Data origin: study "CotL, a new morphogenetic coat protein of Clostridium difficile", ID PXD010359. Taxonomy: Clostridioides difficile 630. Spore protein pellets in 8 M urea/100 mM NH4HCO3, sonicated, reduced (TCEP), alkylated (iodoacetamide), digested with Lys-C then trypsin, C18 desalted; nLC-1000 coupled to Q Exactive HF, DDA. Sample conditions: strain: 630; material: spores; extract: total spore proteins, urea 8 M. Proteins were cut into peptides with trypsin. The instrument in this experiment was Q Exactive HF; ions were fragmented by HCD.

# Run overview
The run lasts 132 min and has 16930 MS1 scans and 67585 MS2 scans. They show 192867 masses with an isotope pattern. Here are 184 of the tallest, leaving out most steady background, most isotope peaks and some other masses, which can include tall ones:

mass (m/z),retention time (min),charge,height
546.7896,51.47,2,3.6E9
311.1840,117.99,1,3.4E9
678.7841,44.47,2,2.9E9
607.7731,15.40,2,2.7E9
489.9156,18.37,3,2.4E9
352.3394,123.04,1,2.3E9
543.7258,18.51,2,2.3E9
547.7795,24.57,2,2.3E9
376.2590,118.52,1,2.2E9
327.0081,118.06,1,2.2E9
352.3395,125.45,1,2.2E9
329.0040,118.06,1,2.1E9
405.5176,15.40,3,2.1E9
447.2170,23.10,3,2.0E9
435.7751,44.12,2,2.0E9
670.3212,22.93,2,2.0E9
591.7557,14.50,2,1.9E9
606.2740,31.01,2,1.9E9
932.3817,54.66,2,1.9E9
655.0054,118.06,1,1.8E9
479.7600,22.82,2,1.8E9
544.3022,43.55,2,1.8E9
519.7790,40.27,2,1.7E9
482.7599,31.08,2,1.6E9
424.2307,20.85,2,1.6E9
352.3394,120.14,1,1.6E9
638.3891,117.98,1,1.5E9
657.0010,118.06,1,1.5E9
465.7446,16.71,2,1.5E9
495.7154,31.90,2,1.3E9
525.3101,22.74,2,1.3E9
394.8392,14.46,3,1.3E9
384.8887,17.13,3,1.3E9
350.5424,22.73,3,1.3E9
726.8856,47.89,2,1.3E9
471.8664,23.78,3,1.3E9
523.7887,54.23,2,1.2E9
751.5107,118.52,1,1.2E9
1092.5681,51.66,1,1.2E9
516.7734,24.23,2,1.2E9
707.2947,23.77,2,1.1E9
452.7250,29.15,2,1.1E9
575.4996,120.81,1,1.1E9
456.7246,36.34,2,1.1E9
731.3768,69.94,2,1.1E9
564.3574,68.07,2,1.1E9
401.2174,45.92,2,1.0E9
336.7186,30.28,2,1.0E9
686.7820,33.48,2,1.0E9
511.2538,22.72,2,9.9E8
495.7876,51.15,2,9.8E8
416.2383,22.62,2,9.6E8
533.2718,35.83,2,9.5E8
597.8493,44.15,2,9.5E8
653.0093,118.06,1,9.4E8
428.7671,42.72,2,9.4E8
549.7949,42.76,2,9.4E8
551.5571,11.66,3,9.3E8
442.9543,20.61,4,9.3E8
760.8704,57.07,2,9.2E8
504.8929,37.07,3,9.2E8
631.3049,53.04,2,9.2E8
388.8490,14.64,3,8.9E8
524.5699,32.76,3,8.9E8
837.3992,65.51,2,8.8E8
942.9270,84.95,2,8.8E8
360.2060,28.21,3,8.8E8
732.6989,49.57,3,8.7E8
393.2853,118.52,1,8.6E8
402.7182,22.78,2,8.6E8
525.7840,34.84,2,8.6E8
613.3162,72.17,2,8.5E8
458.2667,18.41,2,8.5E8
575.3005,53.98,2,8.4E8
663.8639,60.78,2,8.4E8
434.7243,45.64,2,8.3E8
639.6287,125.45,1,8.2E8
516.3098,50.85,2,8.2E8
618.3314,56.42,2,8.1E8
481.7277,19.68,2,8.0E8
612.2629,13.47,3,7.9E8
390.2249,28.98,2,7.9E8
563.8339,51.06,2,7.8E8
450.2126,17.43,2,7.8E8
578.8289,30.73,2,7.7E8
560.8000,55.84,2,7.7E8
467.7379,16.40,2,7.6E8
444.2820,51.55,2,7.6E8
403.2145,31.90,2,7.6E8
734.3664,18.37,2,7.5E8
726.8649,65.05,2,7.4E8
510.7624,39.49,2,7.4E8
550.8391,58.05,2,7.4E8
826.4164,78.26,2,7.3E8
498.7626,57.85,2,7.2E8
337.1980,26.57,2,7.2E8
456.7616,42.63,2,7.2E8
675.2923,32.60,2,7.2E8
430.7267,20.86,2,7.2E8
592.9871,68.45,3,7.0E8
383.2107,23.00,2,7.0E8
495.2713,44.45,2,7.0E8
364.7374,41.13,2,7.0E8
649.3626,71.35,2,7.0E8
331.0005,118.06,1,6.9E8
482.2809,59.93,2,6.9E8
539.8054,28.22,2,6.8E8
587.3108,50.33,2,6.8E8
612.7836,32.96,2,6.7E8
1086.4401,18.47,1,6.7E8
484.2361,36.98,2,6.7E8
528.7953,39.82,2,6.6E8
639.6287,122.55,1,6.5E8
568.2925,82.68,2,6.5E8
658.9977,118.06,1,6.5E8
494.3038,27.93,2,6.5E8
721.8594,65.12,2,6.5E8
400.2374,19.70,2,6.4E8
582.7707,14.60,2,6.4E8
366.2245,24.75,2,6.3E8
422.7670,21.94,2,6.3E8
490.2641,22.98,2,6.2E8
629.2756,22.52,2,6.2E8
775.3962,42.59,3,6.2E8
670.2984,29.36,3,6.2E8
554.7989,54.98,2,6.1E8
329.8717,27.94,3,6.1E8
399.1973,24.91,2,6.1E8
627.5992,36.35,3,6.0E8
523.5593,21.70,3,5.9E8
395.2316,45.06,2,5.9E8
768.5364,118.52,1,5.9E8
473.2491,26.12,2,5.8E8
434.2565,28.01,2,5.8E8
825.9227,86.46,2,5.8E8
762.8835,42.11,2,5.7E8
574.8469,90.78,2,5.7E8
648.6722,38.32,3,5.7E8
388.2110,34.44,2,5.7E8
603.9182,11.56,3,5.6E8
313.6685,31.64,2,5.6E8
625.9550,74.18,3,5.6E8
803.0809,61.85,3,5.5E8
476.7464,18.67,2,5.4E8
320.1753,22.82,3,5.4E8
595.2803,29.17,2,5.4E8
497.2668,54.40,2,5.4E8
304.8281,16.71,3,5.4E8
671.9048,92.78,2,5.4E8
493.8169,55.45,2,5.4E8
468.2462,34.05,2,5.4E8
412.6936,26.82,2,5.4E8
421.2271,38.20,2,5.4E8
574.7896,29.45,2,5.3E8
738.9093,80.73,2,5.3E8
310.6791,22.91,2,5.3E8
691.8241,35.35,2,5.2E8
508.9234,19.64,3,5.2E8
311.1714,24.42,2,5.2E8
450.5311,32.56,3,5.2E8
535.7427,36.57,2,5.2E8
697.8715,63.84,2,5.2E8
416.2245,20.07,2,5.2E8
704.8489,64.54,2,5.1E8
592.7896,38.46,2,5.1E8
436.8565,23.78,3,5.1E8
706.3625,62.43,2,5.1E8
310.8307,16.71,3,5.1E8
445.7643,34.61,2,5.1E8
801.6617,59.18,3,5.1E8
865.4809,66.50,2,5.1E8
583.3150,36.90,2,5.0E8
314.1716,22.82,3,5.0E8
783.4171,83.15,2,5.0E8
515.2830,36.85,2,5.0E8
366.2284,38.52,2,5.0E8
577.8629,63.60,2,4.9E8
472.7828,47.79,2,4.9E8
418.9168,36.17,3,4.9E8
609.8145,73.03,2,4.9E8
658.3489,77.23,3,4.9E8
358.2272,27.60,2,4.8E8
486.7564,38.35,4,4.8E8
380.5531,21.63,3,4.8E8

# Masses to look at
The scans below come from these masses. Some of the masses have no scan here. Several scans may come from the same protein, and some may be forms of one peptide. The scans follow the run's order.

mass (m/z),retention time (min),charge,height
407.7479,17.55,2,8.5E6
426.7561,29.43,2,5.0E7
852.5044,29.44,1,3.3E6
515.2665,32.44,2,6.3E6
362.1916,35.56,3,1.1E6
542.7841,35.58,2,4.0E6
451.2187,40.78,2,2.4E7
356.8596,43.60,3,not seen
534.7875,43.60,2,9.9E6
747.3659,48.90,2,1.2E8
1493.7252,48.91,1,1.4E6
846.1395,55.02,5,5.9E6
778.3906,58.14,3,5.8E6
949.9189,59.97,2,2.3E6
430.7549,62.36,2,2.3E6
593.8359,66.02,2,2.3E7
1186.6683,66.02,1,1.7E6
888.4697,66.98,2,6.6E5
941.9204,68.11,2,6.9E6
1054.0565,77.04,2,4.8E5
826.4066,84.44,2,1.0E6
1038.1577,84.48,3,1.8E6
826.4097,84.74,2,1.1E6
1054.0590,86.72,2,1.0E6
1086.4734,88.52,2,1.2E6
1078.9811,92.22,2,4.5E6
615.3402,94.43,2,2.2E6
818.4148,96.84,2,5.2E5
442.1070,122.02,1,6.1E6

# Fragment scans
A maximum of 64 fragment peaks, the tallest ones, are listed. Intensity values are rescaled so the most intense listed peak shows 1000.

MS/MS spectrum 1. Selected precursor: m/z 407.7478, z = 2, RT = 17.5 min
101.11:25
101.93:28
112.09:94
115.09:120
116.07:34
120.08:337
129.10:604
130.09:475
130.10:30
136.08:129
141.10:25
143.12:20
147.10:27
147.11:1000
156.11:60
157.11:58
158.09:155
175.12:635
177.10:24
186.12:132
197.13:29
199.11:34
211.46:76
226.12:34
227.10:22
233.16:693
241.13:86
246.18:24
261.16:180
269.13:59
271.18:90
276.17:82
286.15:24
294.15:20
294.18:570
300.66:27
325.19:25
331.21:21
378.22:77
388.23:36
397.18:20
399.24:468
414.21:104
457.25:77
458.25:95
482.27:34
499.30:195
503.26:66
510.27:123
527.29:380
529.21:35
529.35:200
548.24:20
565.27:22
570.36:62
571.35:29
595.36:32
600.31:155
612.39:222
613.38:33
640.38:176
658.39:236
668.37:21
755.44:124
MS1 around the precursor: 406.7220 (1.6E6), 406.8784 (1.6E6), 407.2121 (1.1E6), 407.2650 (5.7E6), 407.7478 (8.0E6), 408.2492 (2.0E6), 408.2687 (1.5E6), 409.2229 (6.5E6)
Hits:
  REAGIIR: 99%
Protein: Putative pyruvate, phosphate dikinase regulatory protein (CD630_24110, Q181Z6)
Peak identities:
| m/z | ion |
|---|---|
| 175.12 | y1 |
| 399.24 | prec-NH3++ |
| 527.29 | b5 |
| 658.39 | y6 |
| 612.39 | a6 |
| 529.35 | y5 |
| 499.30 | a5 |
| 640.38 | b6 |
| 158.09 | y1-NH3 |
| 510.27 | b5-NH3 |
| 414.21 | b4 |
| 112.09 | imm(R-NH3) |
| 271.18 | y2-NH3 |
| 269.13 | b2-NH3 |
| 157.11 | y1-H2O |
| 286.15 | b2 |
| 397.18 | b4-NH3 |

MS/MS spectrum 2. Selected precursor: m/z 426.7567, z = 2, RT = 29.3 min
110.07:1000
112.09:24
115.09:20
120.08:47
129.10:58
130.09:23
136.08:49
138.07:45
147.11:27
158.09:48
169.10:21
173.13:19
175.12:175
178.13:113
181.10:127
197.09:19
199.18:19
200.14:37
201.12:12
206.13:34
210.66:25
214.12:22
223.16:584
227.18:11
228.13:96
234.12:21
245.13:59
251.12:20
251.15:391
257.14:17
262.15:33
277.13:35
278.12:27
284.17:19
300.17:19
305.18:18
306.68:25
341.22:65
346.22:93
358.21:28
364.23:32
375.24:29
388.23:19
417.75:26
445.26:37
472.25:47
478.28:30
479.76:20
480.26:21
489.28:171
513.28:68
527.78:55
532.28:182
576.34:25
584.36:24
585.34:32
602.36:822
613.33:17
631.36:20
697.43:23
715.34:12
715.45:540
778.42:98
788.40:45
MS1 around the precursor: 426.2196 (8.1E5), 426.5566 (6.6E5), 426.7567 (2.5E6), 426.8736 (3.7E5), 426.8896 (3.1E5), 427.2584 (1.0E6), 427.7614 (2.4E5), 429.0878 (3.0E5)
Hits:
  HLINISR: 99%
Protein: Succinate-semialdehyde dehydrogenase (NAD(P)+) (sucD, Q185L7)
Peak identities:
| m/z | ion |
|---|---|
| 110.07 | imm(H) |
| 602.36 | y5 |
| 223.16 | a2 |
| 715.45 | y6 |
| 251.15 | b2 |
| 175.12 | y1 |
| 489.28 | y4 |
| 228.13 | int. IN |
| 346.22 | b3-H2O |
| 341.22 | int. LIN |
| 245.13 | y2-NH3 |
| 158.09 | y1-NH3 |
| 472.25 | y4-NH3 |
| 200.14 | int. IN-CO |
| 262.15 | y2 |
| 364.23 | b3 |
| 478.28 | b4 |
| 375.24 | y3 |
| 358.21 | y3-NH3 |
| 417.75 | prec-H2O++ |
| 112.09 | imm(R-NH3) |
| 584.36 | y5-H2O |
| 697.43 | y6-H2O |
| 199.18 | int. LI-CO |
| 173.13 | int. IS-CO |
| 201.12 | int. IS |
| 227.18 | int. LI |

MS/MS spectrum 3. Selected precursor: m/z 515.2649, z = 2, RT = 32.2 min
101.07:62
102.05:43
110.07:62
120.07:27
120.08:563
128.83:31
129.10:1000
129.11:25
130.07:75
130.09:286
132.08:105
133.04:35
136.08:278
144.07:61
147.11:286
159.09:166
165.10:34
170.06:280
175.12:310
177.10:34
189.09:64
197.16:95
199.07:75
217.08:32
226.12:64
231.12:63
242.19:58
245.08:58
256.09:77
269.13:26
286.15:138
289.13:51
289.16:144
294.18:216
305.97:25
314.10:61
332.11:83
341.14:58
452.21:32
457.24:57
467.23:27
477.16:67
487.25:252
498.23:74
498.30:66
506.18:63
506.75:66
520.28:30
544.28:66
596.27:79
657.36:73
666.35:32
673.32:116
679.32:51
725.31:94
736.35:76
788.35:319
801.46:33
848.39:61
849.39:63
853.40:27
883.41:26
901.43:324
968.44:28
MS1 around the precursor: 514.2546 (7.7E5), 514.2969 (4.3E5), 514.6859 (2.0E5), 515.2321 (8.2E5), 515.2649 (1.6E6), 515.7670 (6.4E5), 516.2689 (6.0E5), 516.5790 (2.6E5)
Hits:
  KLDESYFK: 99%
Protein: Putative pyruvate, phosphate dikinase regulatory protein (CD630_24110, Q181Z6)
Peak identities:
| m/z | ion |
|---|---|
| 129.10 | y1-H2O |
| 120.08 | imm(F) |
| 901.43 | y7 |
| 788.35 | y6 |
| 147.11 | y1 |
| 130.09 | y1-NH3 |
| 136.08 | imm(Y) |
| 294.18 | y2 |
| 673.32 | y5 |
| 332.11 | int. DES |
| 736.35 | b6 |
| 544.28 | y4 |
| 506.75 | prec-NH3++ |
| 314.10 | int. DES-H2O |
| 242.19 | b2 |
| 457.24 | y3 |
| 102.05 | imm(E) |
| 883.41 | b7 |

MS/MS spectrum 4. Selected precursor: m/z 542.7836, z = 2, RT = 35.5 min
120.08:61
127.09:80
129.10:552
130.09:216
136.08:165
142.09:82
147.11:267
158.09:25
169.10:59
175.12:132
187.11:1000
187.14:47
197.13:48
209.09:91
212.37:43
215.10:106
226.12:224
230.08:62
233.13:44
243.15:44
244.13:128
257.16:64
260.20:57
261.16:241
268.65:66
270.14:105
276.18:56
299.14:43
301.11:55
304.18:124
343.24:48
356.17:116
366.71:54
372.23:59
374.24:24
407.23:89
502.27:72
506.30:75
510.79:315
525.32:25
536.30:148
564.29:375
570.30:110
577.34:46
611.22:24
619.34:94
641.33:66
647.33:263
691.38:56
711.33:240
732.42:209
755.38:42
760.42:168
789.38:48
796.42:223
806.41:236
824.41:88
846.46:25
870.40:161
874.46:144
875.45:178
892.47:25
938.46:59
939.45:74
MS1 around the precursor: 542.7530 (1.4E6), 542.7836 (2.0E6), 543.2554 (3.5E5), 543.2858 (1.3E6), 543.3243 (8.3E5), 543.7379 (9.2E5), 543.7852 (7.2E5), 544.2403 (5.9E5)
Hits:
  RFPYM[+15.9949]INK: 99%
Protein: Putative pyruvate, phosphate dikinase regulatory protein (CD630_24110, Q181Z6)
Peak identities:
| m/z | ion |
|---|---|
| 129.10 | y1-H2O |
| 564.29 | b4 |
| 510.79 | prec-CH4SO++ |
| 147.11 | y1 |
| 647.33 | b5-CH4SO |
| 261.16 | y2 |
| 711.33 | b5 |
| 806.41 | b6-H2O |
| 796.42 | a6 |
| 130.09 | y1-NH3 |
| 760.42 | b6-CH4SO |
| 136.08 | imm(Y) |
| 536.30 | a4 |
| 874.46 | b7-CH4SO |
| 244.13 | y2-NH3 |
| 304.18 | b2 |
| 356.17 | b5++ |
| 824.41 | b6 |
| 120.08 | imm(F) |
| 938.46 | b7 |
| 276.18 | a2 |
| 243.15 | y2-H2O |
| 374.24 | y3 |
Apparently also in the isolation window: DVDNAYM[+15.9949]IK [z=2] - b2 215.10, y2 260.20, y3 407.23, y4 570.30, y5 641.33, y6 755.38, y7 870.40

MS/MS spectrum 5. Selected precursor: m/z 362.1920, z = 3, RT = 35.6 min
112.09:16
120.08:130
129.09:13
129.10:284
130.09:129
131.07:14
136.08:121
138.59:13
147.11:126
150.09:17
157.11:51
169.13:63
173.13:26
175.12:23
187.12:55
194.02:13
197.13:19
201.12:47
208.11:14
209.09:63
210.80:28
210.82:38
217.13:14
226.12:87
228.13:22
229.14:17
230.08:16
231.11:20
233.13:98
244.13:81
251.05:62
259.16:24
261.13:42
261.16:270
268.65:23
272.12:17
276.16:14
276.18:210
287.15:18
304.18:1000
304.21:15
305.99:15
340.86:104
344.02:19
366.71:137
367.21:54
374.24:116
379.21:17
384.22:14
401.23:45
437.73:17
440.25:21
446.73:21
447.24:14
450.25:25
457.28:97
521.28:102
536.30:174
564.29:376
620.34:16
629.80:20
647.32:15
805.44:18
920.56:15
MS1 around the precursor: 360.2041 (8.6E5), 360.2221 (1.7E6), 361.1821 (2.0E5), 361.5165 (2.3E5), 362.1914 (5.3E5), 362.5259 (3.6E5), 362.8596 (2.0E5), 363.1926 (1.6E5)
The same neutral mass as scan 4, at another charge and at about the same time. Shared peaks include that scan's b2, b4, y1, y2 and y3.
Hits:
  RFPYM[+15.9949]INK: 99%
Protein: Putative pyruvate, phosphate dikinase regulatory protein (CD630_24110, Q181Z6)
Peak identities:
| m/z | ion |
|---|---|
| 304.18 | b2 |
| 564.29 | b4 |
| 129.10 | y1-H2O |
| 261.16 | y2 |
| 276.18 | a2 |
| 536.30 | a4 |
| 120.08 | imm(F) |
| 130.09 | y1-NH3 |
| 147.11 | y1 |
| 136.08 | imm(Y) |
| 374.24 | y3 |
| 340.86 | prec-CH4SO+++ |
| 521.28 | y4 |
| 233.13 | int. M[+15.9949]I-CO |
| 457.28 | y4-CH4SO |
| 244.13 | y2-NH3 |
| 201.12 | b3++ |
| 401.23 | b3 |
| 261.13 | int. M[+15.9949]I |
| 228.13 | int. IN |
| 287.15 | b2-NH3 |
| 620.34 | y5-CH4SO |
| 112.09 | imm(R-NH3) |

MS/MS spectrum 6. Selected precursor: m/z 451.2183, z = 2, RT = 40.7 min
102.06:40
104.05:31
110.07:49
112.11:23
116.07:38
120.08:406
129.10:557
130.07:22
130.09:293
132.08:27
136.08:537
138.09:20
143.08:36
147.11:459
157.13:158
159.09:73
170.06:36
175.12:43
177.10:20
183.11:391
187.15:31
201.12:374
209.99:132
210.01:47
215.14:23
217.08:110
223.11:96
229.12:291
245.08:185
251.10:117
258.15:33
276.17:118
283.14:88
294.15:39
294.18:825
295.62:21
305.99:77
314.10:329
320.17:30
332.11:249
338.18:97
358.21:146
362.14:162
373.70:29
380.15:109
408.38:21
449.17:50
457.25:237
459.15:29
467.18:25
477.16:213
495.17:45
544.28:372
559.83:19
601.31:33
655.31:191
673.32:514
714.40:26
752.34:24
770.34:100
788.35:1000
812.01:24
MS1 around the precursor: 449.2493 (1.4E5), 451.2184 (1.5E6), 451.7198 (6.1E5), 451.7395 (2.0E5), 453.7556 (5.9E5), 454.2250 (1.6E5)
Against scan 3, the neutral mass is about 128.09 Da lighter. Shared peaks include scan 3's y1, y2, y3, y4, y5 and y6.
Hits:
  LDESYFK: 99%
Protein: Putative pyruvate, phosphate dikinase regulatory protein (CD630_24110, Q181Z6)
Peak identities:
| m/z | ion |
|---|---|
| 788.35 | y6 |
| 294.18 | y2 |
| 129.10 | y1-H2O |
| 136.08 | imm(Y) |
| 673.32 | y5 |
| 147.11 | y1 |
| 120.08 | imm(F) |
| 201.12 | a2 |
| 544.28 | y4 |
| 314.10 | int. DES-H2O |
| 130.09 | y1-NH3 |
| 229.12 | b2 |
| 332.11 | int. DES |
| 457.25 | y3 |
| 655.31 | y5-H2O |
| 245.08 | int. DE |
| 362.14 | int. ESY-H2O |
| 276.17 | y2-H2O |
| 251.10 | int. SY |
| 217.08 | int. ES |
| 380.15 | int. ESY |
| 770.34 | y6-H2O |
| 223.11 | int. SY-CO |
| 495.17 | int. DESY |
| 102.06 | imm(E) |

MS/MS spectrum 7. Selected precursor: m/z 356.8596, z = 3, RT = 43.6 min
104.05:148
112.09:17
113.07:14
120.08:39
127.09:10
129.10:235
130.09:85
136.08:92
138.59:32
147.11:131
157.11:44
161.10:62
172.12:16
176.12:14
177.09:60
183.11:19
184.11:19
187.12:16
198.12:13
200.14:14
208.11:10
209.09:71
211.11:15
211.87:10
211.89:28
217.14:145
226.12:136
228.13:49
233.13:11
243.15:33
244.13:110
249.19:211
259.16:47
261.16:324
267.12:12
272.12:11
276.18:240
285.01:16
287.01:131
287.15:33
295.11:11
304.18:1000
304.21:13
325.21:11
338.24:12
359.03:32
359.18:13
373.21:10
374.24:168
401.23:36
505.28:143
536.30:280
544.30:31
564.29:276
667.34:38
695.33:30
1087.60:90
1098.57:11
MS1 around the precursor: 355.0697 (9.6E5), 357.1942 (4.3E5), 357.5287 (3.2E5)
Relative to scan 4, the neutral mass is about 16.00 Da lighter. Recurring here: scan 4's b2, b4, y1, y2 and y3. Moved by the same mass: scan 4's b5 to 695.33.
Hits:
  RFPYMINK: 99%
Protein: Putative pyruvate, phosphate dikinase regulatory protein (CD630_24110, Q181Z6)
Peak identities:
| m/z | ion |
|---|---|
| 304.18 | b2 |
| 261.16 | y2 |
| 536.30 | a4 |
| 564.29 | b4 |
| 276.18 | a2 |
| 129.10 | y1-H2O |
| 374.24 | y3 |
| 104.05 | imm(M) |
| 505.28 | y4 |
| 147.11 | y1 |
| 244.13 | y2-NH3 |
| 136.08 | imm(Y) |
| 130.09 | y1-NH3 |
| 228.13 | int. IN |
| 120.08 | imm(F) |
| 667.34 | a5 |
| 401.23 | b3 |
| 287.15 | b2-NH3 |
| 243.15 | y2-H2O |
| 695.33 | b5 |
| 112.09 | imm(R-NH3) |
| 200.14 | int. IN-CO |
| 359.18 | int. MIN |
| 267.12 | int. YM-CO |
| 295.11 | int. YM |

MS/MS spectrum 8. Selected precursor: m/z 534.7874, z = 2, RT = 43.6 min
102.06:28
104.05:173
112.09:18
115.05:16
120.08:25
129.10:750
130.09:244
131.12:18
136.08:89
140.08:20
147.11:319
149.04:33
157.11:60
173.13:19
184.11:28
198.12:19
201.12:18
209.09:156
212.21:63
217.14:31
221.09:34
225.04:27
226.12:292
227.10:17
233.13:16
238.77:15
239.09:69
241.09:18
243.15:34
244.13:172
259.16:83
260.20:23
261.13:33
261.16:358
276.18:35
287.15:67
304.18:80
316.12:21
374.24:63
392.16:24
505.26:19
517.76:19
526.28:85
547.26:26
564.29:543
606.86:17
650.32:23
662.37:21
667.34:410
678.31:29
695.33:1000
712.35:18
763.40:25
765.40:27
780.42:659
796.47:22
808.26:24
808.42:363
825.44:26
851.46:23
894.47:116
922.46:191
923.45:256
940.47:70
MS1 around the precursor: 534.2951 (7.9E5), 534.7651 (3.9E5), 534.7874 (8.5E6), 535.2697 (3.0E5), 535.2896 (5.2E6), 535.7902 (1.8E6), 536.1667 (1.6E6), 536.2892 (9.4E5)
Same neutral mass as scan 7, at another charge and at about the same time. Shared peaks include scan 7's b2, b4, b5, y1, y2 and y3.
Hits:
  RFPYMINK: 99%
Protein: Putative pyruvate, phosphate dikinase regulatory protein (CD630_24110, Q181Z6)
Peak identities:
| m/z | ion |
|---|---|
| 695.33 | b5 |
| 129.10 | y1-H2O |
| 780.42 | a6 |
| 564.29 | b4 |
| 667.34 | a5 |
| 808.42 | b6 |
| 261.16 | y2 |
| 147.11 | y1 |
| 130.09 | y1-NH3 |
| 922.46 | b7 |
| 104.05 | imm(M) |
| 244.13 | y2-NH3 |
| 894.47 | a7 |
| 136.08 | imm(Y) |
| 526.28 | prec-NH3++ |
| 304.18 | b2 |
| 287.15 | b2-NH3 |
| 374.24 | y3 |
| 276.18 | a2 |
| 243.15 | y2-H2O |
| 261.13 | int. PY |
| 678.31 | b5-NH3 |
| 765.40 | y6 |
| 547.26 | b4-NH3 |
| 120.08 | imm(F) |
| 392.16 | int. PYM |
| 112.09 | imm(R-NH3) |
| 233.13 | int. PY-CO |

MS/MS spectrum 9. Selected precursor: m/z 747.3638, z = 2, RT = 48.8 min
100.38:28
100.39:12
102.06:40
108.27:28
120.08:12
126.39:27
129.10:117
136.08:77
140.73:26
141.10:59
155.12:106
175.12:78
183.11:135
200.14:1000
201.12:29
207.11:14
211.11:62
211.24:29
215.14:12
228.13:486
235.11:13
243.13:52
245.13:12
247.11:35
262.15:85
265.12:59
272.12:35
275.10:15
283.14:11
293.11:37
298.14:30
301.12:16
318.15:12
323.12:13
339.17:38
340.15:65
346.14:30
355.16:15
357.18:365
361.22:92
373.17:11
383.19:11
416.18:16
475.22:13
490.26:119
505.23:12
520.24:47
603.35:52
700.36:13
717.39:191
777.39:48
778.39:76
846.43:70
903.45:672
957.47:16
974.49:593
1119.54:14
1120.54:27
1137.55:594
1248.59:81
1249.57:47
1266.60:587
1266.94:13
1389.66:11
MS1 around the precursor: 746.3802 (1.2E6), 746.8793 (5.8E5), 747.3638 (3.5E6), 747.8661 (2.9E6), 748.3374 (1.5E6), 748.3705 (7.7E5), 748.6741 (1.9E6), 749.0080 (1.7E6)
Hits:
  NIEYAGENIEVSR: 99%
Protein: Succinate-semialdehyde dehydrogenase (NAD(P)+) (sucD, Q185L7)
Peak identities:
| m/z | ion |
|---|---|
| 200.14 | a2 |
| 903.45 | y8 |
| 1137.55 | y10 |
| 974.49 | y9 |
| 1266.60 | y11 |
| 228.13 | b2 |
| 357.18 | b3 |
| 717.39 | y6 |
| 490.26 | y4 |
| 361.22 | y3 |
| 262.15 | y2 |
| 1248.59 | y11-H2O |
| 175.12 | y1 |
| 136.08 | imm(Y) |
| 846.43 | y7 |
| 340.15 | b3-NH3 |
| 211.11 | b2-NH3 |
| 265.12 | int. EY-CO |
| 243.13 | int. IE |
| 520.24 | b4 |
| 1249.57 | y11-NH3 |
| 102.06 | imm(E) |
| 339.17 | b3-H2O |
| 293.11 | int. EY |
| 301.12 | int. GEN |
| 957.47 | y9-NH3 |
| 275.10 | int. EY-H2O |
| 1119.54 | y10-H2O |
| 207.11 | int. YA-CO |
| 235.11 | int. YA |
| 700.36 | y6-NH3 |
| 215.14 | int. IE-CO |
| 245.13 | y2-NH3 |

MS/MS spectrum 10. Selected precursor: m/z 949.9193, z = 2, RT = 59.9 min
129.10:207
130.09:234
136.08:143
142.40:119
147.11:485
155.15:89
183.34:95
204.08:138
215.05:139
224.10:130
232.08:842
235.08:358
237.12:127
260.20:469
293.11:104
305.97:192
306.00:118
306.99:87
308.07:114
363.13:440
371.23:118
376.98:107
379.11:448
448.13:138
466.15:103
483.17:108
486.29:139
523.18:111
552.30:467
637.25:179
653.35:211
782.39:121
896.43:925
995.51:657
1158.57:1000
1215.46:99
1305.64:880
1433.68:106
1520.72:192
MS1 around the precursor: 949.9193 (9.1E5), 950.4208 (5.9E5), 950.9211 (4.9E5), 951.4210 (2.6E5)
Hits:
  AC[+57.0215]M[+15.9949]SQFYVNETYEIK: 99%
Protein: Putative pyruvate, phosphate dikinase regulatory protein (CD630_24110, Q181Z6)
Peak identities:
| m/z | ion |
|---|---|
| 1158.57 | y9 |
| 896.43 | y7 |
| 1305.64 | y10 |
| 232.08 | b2 |
| 995.51 | y8 |
| 147.11 | y1 |
| 260.20 | y2 |
| 552.30 | y4 |
| 379.11 | b3 |
| 363.13 | int. M[+15.9949]SQ |
| 235.08 | int. M[+15.9949]S |
| 130.09 | y1-NH3 |
| 653.35 | y5 |
| 129.10 | y1-H2O |
| 1520.72 | y12 |
| 136.08 | imm(Y) |
| 204.08 | a2 |
| 448.13 | b4-H2O |
| 782.39 | y6 |
| 371.23 | y3-H2O |
| 308.07 | int. C[+57.0215]M[+15.9949] |
| 1433.68 | y11 |
| 293.11 | int. YE |
| 466.15 | b4 |

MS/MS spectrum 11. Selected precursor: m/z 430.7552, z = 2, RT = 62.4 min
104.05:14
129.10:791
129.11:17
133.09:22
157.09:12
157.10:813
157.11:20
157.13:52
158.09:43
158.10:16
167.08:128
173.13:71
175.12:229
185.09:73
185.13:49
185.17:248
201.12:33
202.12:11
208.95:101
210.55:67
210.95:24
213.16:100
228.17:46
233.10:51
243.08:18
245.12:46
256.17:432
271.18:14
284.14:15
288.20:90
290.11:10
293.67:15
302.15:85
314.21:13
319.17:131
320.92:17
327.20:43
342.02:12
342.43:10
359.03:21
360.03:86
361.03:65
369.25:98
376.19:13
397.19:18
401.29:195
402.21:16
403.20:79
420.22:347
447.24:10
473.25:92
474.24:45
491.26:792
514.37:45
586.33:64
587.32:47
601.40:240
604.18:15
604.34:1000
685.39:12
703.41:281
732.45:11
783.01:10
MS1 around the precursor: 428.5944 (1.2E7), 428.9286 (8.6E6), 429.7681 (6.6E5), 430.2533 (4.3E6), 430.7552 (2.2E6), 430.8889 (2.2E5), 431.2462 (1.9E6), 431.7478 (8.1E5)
Hits:
  KVMDIVR: 60%
Protein: Replication-associated protein ORF2/G2P domain-containing protein (BN1095_920021, A0A069A8S8), if the peptide is right
Peak identities:
| m/z | ion |
|---|---|
| 175.12 | y1 |
| 587.32 | b5 |
| 228.17 | b2 |
| 474.24 | b4 |
| 158.09 | y1-NH3 |
| 129.11 | imm(R) |
| 104.05 | imm(M) |

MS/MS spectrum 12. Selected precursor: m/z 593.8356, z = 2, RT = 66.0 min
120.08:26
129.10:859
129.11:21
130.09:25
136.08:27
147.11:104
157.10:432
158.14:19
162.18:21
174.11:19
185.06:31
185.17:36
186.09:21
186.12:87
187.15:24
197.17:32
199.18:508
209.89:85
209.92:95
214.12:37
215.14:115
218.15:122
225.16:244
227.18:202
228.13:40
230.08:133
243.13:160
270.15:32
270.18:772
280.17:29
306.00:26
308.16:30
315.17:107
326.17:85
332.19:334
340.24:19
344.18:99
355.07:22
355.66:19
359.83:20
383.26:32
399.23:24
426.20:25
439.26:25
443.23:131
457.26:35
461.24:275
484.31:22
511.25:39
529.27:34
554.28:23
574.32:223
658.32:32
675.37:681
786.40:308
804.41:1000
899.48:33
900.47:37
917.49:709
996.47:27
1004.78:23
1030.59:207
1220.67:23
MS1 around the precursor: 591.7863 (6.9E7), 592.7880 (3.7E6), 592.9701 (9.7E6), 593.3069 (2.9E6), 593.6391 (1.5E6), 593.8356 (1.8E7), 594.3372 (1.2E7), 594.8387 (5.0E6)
Hits:
  GVLLETLENAK: 99%
Protein: Putative pyruvate, phosphate dikinase regulatory protein (CD630_24110, Q181Z6)
Peak identities:
| m/z | ion |
|---|---|
| 804.41 | y7 |
| 129.10 | a2 |
| 270.18 | b3 |
| 917.49 | y8 |
| 675.37 | y6 |
| 199.18 | int. LL-CO |
| 157.10 | b2 |
| 332.19 | y3 |
| 786.40 | y7-H2O |
| 461.24 | y4 |
| 574.32 | y5 |
| 1030.59 | y9 |
| 227.18 | int. LL |
| 243.13 | int. LE |
| 443.23 | y4-H2O |
| 218.15 | y2 |
| 215.14 | int. TL |
| 315.17 | y3-NH3 |
| 147.11 | y1 |
| 344.18 | int. LET |
| 326.17 | int. LET-H2O |
| 900.47 | y8-NH3 |
| 457.26 | int. LLET |
| 899.48 | y8-H2O |
| 383.26 | b4 |
| 130.09 | y1-NH3 |
| 187.15 | int. TL-CO |
| 186.09 | int. NA |

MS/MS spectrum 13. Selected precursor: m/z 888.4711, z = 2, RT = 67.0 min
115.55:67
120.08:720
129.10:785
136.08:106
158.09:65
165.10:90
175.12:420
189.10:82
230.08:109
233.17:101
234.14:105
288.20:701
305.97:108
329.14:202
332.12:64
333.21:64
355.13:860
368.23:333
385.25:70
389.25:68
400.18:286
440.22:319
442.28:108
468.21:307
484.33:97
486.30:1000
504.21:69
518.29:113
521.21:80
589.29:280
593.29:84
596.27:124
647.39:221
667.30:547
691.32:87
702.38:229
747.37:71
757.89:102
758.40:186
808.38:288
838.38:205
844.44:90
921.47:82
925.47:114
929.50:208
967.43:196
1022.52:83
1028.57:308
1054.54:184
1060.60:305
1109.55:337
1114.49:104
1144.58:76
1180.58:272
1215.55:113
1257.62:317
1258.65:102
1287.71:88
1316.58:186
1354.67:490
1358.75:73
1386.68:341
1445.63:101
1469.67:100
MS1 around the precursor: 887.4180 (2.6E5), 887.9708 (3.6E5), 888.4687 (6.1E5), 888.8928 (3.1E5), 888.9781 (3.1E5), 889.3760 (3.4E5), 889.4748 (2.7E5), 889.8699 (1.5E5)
Hits: no peptide assigned

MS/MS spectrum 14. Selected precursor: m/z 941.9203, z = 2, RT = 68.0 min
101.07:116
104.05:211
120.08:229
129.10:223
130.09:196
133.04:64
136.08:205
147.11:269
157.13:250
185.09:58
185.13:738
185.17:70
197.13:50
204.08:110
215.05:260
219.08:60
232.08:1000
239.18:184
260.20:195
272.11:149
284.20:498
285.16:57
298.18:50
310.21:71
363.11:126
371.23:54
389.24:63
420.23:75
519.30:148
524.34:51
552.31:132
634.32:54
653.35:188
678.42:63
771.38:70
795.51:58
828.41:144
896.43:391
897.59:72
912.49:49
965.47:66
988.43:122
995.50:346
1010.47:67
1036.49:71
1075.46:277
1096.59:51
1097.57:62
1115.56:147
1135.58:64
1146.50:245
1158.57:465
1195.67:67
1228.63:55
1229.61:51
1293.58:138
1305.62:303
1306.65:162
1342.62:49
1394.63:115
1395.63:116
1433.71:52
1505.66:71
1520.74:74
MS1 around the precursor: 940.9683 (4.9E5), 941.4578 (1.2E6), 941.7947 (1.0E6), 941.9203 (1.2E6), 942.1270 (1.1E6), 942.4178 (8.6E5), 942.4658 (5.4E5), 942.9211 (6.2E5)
Relative to scan 10, this peptide measures about 16.00 Da lighter. Shared peaks include scan 10's y4, y5, y7, y8, y9, y10, y11 and y12. Moved by the same mass: that scan's b3 to 363.11.
Hits:
  AC[+57.0215]MSQFYVNETYEIK: 99%
Protein: Putative pyruvate, phosphate dikinase regulatory protein (CD630_24110, Q181Z6)
Peak identities:
| m/z | ion |
|---|---|
| 232.08 | b2 |
| 1158.57 | y9 |
| 896.43 | y7 |
| 995.50 | y8 |
| 1305.62 | y10 |
| 147.11 | y1 |
| 120.08 | imm(F) |
| 129.10 | y1-H2O |
| 104.05 | imm(M) |
| 136.08 | imm(Y) |
| 130.09 | y1-NH3 |
| 260.20 | y2 |
| 653.35 | y5 |
| 552.31 | y4 |
| 363.11 | b3 |
| 101.07 | imm(Q) |
| 204.08 | a2 |
| 1520.74 | y12 |
| 133.04 | imm(C(cam)) |
| 389.24 | y3 |
| 219.08 | int. MS |
| 371.23 | y3-H2O |
| 1433.71 | y11 |

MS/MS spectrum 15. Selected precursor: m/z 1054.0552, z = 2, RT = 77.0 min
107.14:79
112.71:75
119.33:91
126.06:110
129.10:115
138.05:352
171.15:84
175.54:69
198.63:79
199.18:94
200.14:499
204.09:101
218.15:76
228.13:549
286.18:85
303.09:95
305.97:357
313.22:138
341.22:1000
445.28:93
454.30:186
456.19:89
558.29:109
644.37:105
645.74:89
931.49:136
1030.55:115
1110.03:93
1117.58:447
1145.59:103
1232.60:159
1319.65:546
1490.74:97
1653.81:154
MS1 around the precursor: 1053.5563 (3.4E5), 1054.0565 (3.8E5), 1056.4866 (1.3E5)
Hits:
  NLIIYAVSDSVGETAQQVAK via the M+1 peak: 99%
Protein: Putative pyruvate, phosphate dikinase regulatory protein (CD630_24110, Q181Z6)
Peak identities:
| m/z | ion |
|---|---|
| 341.22 | b3 |
| 228.13 | b2 |
| 1319.65 | y13 |
| 200.14 | a2 |
| 1117.58 | y11 |
| 454.30 | b4 |
| 1232.60 | y12 |
| 313.22 | a3 |
| 931.49 | y9 |
| 129.10 | y1-H2O |
| 1030.55 | y10 |
| 644.37 | y6 |
| 445.28 | y4 |
| 218.15 | y2 |

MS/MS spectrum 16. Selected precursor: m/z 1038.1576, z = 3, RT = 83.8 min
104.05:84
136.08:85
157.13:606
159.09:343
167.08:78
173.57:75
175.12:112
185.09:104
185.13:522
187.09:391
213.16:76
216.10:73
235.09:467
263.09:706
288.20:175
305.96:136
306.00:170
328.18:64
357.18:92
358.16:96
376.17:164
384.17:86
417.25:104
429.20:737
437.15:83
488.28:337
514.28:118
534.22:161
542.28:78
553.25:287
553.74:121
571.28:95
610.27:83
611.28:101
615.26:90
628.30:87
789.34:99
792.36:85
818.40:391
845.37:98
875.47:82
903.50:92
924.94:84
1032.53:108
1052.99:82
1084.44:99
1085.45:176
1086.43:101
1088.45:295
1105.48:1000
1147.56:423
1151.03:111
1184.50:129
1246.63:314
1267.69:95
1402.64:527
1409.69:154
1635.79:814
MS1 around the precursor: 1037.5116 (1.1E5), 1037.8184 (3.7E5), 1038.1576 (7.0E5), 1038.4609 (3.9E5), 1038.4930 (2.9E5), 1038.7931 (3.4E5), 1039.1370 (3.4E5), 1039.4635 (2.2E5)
Hits: none found

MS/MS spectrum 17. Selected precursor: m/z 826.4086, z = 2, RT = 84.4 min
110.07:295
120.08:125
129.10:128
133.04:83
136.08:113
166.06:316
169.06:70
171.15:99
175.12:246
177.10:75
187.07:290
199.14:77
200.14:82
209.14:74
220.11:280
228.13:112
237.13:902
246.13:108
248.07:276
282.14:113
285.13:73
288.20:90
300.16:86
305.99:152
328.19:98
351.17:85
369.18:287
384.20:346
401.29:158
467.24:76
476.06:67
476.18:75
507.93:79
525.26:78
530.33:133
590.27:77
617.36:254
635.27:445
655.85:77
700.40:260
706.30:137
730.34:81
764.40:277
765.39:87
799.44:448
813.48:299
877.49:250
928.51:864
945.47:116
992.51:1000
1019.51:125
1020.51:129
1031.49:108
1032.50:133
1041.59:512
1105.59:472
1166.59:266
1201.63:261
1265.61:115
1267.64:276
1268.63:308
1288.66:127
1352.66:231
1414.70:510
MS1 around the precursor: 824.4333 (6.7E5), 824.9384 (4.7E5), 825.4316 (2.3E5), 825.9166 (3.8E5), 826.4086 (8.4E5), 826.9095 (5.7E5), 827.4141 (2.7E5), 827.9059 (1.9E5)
Hits:
  EGLSC[+57.0215]IDLM[+15.9949]TDILR: 99%
Protein: Putative pyruvate, phosphate dikinase regulatory protein (CD630_24110, Q181Z6)
Peak identities:
| m/z | ion |
|---|---|
| 992.51 | y8 |
| 928.51 | y8-CH4SO |
| 1041.59 | y9-CH4SO |
| 1105.59 | y9 |
| 813.48 | y7-CH4SO |
| 187.07 | b2 |
| 369.18 | b4-H2O |
| 764.40 | y6 |
| 1201.63 | y10-CH4SO |
| 700.40 | y6-CH4SO |
| 617.36 | y5 |
| 877.49 | y7 |
| 175.12 | y1 |
| 1352.66 | y11 |
| 401.29 | y3 |
| 1288.66 | y11-CH4SO |
| 1265.61 | y10 |
| 282.14 | b3-H2O |
| 288.20 | y2 |
| 300.16 | b3 |
| 133.04 | imm(C(cam)) |
| 476.18 | int. SC[+57.0215]ID |
| 169.06 | b2-H2O |

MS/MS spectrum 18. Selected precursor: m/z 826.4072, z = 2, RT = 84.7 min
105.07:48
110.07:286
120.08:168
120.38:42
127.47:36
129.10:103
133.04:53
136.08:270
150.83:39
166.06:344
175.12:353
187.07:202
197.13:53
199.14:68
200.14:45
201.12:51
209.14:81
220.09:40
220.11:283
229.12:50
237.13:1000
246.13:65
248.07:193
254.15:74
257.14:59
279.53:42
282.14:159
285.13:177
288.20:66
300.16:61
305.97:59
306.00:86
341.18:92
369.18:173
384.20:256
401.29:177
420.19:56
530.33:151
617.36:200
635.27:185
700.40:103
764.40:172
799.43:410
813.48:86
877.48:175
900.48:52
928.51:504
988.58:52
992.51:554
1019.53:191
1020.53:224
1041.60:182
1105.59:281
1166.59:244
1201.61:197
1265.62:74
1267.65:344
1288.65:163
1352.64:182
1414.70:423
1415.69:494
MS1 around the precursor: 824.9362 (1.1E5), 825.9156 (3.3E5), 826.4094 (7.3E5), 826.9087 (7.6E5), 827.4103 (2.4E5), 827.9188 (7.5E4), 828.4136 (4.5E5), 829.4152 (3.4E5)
Same precursor as scan 17 and at about the same time. Recurring here: scan 17's y2, y3, y5, y6, y7, y8, y9 and y10.
Hits:
  EGLSC[+57.0215]IDLM[+15.9949]TDILR: 99%
Protein: Putative pyruvate, phosphate dikinase regulatory protein (CD630_24110, Q181Z6)
Peak identities:
| m/z | ion |
|---|---|
| 992.51 | y8 |
| 928.51 | y8-CH4SO |
| 175.12 | y1 |
| 1105.59 | y9 |
| 187.07 | b2 |
| 617.36 | y5 |
| 1041.60 | y9-CH4SO |
| 401.29 | y3 |
| 877.48 | y7 |
| 369.18 | b4-H2O |
| 764.40 | y6 |
| 1288.65 | y11-CH4SO |
| 282.14 | b3-H2O |
| 700.40 | y6-CH4SO |
| 813.48 | y7-CH4SO |
| 1265.62 | y10 |
| 288.20 | y2 |
| 300.16 | b3 |
| 133.04 | imm(C(cam)) |

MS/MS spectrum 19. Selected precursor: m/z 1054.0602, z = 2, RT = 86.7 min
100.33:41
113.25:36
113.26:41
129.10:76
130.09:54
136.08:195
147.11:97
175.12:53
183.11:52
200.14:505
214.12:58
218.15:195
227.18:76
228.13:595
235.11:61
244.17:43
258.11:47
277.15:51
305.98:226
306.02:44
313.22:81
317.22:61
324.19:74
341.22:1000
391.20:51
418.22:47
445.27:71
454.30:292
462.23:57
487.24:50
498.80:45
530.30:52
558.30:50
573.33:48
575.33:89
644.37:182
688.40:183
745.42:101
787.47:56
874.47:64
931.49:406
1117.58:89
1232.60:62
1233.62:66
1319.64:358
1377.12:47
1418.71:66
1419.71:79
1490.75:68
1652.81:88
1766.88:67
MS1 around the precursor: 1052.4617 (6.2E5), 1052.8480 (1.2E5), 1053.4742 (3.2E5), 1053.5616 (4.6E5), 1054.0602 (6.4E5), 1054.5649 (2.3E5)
Hits:
  NLIIYAVSDSVGETAQQVAK via the M+1 peak: 99%
Protein: Putative pyruvate, phosphate dikinase regulatory protein (CD630_24110, Q181Z6)
Peak identities:
| m/z | ion |
|---|---|
| 341.22 | b3 |
| 228.13 | b2 |
| 200.14 | a2 |
| 931.49 | y9 |
| 1319.64 | y13 |
| 454.30 | b4 |
| 136.08 | imm(Y) |
| 218.15 | y2 |
| 688.40 | b6 |
| 644.37 | y6 |
| 745.42 | y7 |
| 147.11 | y1 |
| 1117.58 | y11 |
| 1652.81 | y16 |
| 313.22 | a3 |
| 1419.71 | y14 iso1 |
| 227.18 | int. LI |
| 129.10 | y1-H2O |
| 324.19 | b3-NH3 |
| 445.27 | y4 |
| 1233.62 | y12 iso1 |
| 1418.71 | y14 |
| 874.47 | y8 |
| 1232.60 | y12 |
| 235.11 | int. YA |
| 317.22 | y3 |
| 787.47 | b7 |
| 130.09 | y1-NH3 |
| 277.15 | int. IY |
| 573.33 | y5 |

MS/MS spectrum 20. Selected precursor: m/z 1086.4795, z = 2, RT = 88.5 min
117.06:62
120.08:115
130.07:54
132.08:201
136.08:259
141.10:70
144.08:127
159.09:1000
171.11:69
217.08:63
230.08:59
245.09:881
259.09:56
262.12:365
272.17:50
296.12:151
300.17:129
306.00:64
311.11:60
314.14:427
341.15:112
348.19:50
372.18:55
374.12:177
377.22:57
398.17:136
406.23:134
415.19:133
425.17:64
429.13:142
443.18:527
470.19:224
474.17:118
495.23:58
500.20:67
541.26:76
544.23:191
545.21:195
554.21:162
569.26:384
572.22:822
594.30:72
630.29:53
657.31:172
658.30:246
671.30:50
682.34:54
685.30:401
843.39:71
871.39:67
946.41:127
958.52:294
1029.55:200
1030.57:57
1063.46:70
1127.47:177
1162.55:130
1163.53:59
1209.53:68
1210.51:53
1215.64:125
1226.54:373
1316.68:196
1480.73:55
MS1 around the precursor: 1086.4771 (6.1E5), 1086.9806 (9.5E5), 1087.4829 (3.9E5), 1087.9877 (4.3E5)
Hits:
  IAYYM[+15.9949]PENEVPTDEELWG: 80%
Protein: Succinate-semialdehyde dehydrogenase (NAD(P)+) (sucD, Q185L7), if the peptide is right
Peak identities:
| m/z | ion |
|---|---|
| 159.09 | imm(W) |
| 572.22 | int. PTDEE |
| 443.18 | int. PTDE |
| 314.14 | int. PTD |
| 685.30 | int. PTDEEL |
| 569.26 | int. PENEV |
| 1226.54 | b10 |
| 262.12 | y2 |
| 136.08 | imm(Y) |
| 658.30 | b5 |
| 470.19 | int. PENE |
| 545.21 | int. AYYM[+15.9949] |
| 1127.47 | b9 |
| 374.12 | int. DEE |
| 296.12 | int. PTD-H2O |
| 398.17 | int. AYY |
| 1162.55 | b10-CH4SO |
| 946.41 | y8 |
| 474.17 | int. YYM[+15.9949] |
| 341.15 | int. PEN |
| 1209.53 | b10-NH3 |
| 372.18 | int. EEL |
| 630.29 | a5 |
| 348.19 | b3 |

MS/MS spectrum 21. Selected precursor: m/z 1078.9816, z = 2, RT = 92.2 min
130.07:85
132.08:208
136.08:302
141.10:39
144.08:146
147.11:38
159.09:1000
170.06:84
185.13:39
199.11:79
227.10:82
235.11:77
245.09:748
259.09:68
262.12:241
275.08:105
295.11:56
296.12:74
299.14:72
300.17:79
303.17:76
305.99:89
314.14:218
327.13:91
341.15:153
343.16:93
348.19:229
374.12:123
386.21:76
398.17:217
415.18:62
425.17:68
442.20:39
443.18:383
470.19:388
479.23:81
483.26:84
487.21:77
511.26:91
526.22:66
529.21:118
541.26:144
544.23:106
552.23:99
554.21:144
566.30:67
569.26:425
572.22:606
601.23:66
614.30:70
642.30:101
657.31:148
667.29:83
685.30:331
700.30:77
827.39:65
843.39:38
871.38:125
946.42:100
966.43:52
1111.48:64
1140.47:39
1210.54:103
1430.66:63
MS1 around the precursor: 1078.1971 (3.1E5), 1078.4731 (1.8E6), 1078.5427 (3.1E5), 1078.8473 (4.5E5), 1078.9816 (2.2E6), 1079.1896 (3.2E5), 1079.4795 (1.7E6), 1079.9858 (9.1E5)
Hits:
  IAYYMPENEVPTDEELWG via the M+1 peak: 85%
Protein: Succinate-semialdehyde dehydrogenase (NAD(P)+) (sucD, Q185L7)
Peak identities:
| m/z | ion |
|---|---|
| 159.09 | imm(W) |
| 572.22 | int. PTDEE |
| 569.26 | int. PENEV |
| 470.19 | int. PENE |
| 443.18 | int. PTDE |
| 685.30 | int. PTDEEL |
| 136.08 | imm(Y) |
| 262.12 | y2 |
| 348.19 | b3 |
| 314.14 | int. PTD |
| 398.17 | int. AYY |
| 341.15 | int. PEN |
| 374.12 | int. DEE |
| 529.21 | int. AYYM |
| 1210.54 | b10 |
| 642.30 | b5 |
| 946.42 | y8 |
| 343.16 | int. NEV |
| 511.26 | b4 |
| 483.26 | a4 |
| 296.12 | int. PTD-H2O |
| 614.30 | a5 |
| 1111.48 | b9 |
| 185.13 | b2 |

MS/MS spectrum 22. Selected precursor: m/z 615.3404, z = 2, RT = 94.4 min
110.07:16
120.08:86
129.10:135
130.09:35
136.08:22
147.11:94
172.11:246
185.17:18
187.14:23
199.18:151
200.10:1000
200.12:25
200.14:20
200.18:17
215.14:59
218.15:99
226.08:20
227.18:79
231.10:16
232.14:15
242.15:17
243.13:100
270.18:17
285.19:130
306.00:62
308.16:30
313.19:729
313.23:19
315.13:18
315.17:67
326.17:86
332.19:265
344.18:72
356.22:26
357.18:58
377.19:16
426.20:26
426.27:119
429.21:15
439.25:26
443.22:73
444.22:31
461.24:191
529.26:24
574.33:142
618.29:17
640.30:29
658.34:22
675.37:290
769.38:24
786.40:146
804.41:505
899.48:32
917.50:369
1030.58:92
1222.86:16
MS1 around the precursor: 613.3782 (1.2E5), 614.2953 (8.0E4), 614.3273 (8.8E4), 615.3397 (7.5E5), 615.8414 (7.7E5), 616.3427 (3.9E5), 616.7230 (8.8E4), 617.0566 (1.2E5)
Compared with scan 12, this peptide measures about 43.01 Da heavier. Recurring here: that scan's y2, y3, y4, y5, y6, y7, y8 and y9. Moved by the same mass: scan 12's b2 to 200.10, b3 to 313.19, b4 to 426.27.
Hits:
  [+43.0058]-GVLLETLENAK: 90%
Protein: Putative pyruvate, phosphate dikinase regulatory protein (CD630_24110, Q181Z6)
Peak identities:
| m/z | ion |
|---|---|
| 200.10 | b2 |
| 313.19 | b3 |
| 804.41 | y7 |
| 917.50 | y8 |
| 675.37 | y6 |
| 332.19 | y3 |
| 172.11 | a2 |
| 461.24 | y4 |
| 199.18 | int. LL-CO |
| 786.40 | y7-H2O |
| 574.33 | y5 |
| 129.10 | y1-H2O |
| 285.19 | a3 |
| 426.27 | b4 |
| 243.13 | int. LE |
| 218.15 | y2 |
| 147.11 | y1 |
| 1030.58 | y9 |
| 326.17 | int. LET-H2O |
| 227.18 | int. LL |
| 443.22 | y4-H2O |
| 344.18 | int. LET |
| 315.17 | y3-NH3 |
| 215.14 | int. TL |
| 357.18 | int. LEN |
| 130.09 | y1-NH3 |
| 899.48 | y8-H2O |
| 356.22 | int. LLE |
| 187.14 | int. TL-CO |
| 658.34 | y6-NH3 |
| 315.13 | int. ENA |
| 231.10 | int. ET |

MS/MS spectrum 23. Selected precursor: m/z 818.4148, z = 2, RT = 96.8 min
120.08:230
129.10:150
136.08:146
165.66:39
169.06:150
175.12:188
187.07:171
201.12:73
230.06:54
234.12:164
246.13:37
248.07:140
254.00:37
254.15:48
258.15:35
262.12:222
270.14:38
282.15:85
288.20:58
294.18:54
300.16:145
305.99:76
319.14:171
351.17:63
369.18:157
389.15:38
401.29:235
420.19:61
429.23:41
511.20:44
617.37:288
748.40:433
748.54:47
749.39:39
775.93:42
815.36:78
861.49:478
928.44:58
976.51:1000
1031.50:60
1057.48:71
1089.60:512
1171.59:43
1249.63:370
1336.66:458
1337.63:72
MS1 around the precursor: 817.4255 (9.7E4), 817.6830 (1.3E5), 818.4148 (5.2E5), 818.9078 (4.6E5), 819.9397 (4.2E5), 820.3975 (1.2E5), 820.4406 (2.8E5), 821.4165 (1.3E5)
Against scan 18, the neutral mass is about 15.98 Da lighter. The peaks in common include scan 18's b2, b3, y1, y2, y3 and y5. Shifted by that mass: scan 18's y6 to 748.40, y7 to 861.49, y8 to 976.51, y9 to 1089.60, y10 to 1249.63.
Hits:
  EGLSC[+57.0215]IDLMTDILR: 90%
Protein: Putative pyruvate, phosphate dikinase regulatory protein (CD630_24110, Q181Z6)
Peak identities:
| m/z | ion |
|---|---|
| 976.51 | y8 |
| 1089.60 | y9 |
| 861.49 | y7 |
| 1336.66 | y11 |
| 748.40 | y6 |
| 1249.63 | y10 |
| 617.37 | y5 |
| 401.29 | y3 |
| 175.12 | y1 |
| 187.07 | b2 |
| 369.18 | b4-H2O |
| 169.06 | b2-H2O |
| 300.16 | b3 |
| 248.07 | int. SC[+57.0215] |
| 282.15 | b3-H2O |
| 201.12 | int. LS |
| 288.20 | y2 |
| 230.06 | int. SC[+57.0215]-H2O |
| 258.15 | int. GLS |

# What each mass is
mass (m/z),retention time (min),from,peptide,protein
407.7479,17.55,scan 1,REAGIIR,CD630_24110
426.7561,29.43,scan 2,HLINISR,sucD
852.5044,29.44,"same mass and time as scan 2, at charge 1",HLINISR,sucD
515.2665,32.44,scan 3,KLDESYFK,CD630_24110
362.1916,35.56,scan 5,RFPYM[+15.9949]INK,CD630_24110
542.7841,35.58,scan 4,RFPYM[+15.9949]INK,CD630_24110
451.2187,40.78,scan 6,LDESYFK,CD630_24110
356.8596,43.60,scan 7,RFPYMINK,CD630_24110
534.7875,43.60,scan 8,RFPYMINK,CD630_24110
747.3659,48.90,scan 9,NIEYAGENIEVSR,sucD
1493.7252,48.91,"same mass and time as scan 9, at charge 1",NIEYAGENIEVSR,sucD
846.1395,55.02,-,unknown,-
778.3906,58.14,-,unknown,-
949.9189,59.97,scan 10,AC[+57.0215]M[+15.9949]SQFYVNETYEIK,CD630_24110
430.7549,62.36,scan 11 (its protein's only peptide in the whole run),KVMDIVR (uncertain),"Replication-associated protein ORF2/G2P domain-containing protein (A0A069A8S8), if the peptide is right (rests on one peptide)"
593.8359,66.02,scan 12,GVLLETLENAK,CD630_24110
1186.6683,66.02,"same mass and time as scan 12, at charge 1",GVLLETLENAK,CD630_24110
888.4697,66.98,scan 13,unknown,-
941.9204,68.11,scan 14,AC[+57.0215]MSQFYVNETYEIK,CD630_24110
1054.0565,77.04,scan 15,NLIIYAVSDSVGETAQQVAK via the M+1 peak,CD630_24110
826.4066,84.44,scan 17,EGLSC[+57.0215]IDLM[+15.9949]TDILR,CD630_24110
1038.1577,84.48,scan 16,unknown,-
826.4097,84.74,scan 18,EGLSC[+57.0215]IDLM[+15.9949]TDILR,CD630_24110
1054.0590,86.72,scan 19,NLIIYAVSDSVGETAQQVAK via the M+1 peak,CD630_24110
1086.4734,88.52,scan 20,IAYYM[+15.9949]PENEVPTDEELWG (uncertain),"sucD, if the peptide is right"
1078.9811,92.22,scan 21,IAYYMPENEVPTDEELWG via the M+1 peak,sucD
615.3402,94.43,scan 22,[+43.0058]-GVLLETLENAK,CD630_24110
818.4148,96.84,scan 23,EGLSC[+57.0215]IDLMTDILR,CD630_24110
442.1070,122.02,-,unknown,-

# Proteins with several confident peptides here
- Scans 1, 3, 4, 5, 6, 7, 8, 10, 12, 14, 15, 17, 18, 19, 22 and 23: 8 peptides of Putative pyruvate, phosphate dikinase regulatory protein (CD630_24110, Q181Z6). These scans cover residues 5-58, 84-97 and 109-123 of its 280 residues.
- Scans 2, 9 and 21: 3 peptides of Succinate-semialdehyde dehydrogenase (NAD(P)+) (sucD, Q185L7). These scans cover residues 384-396 and 439-463 of its 463 residues. Scan 20 may belong here too.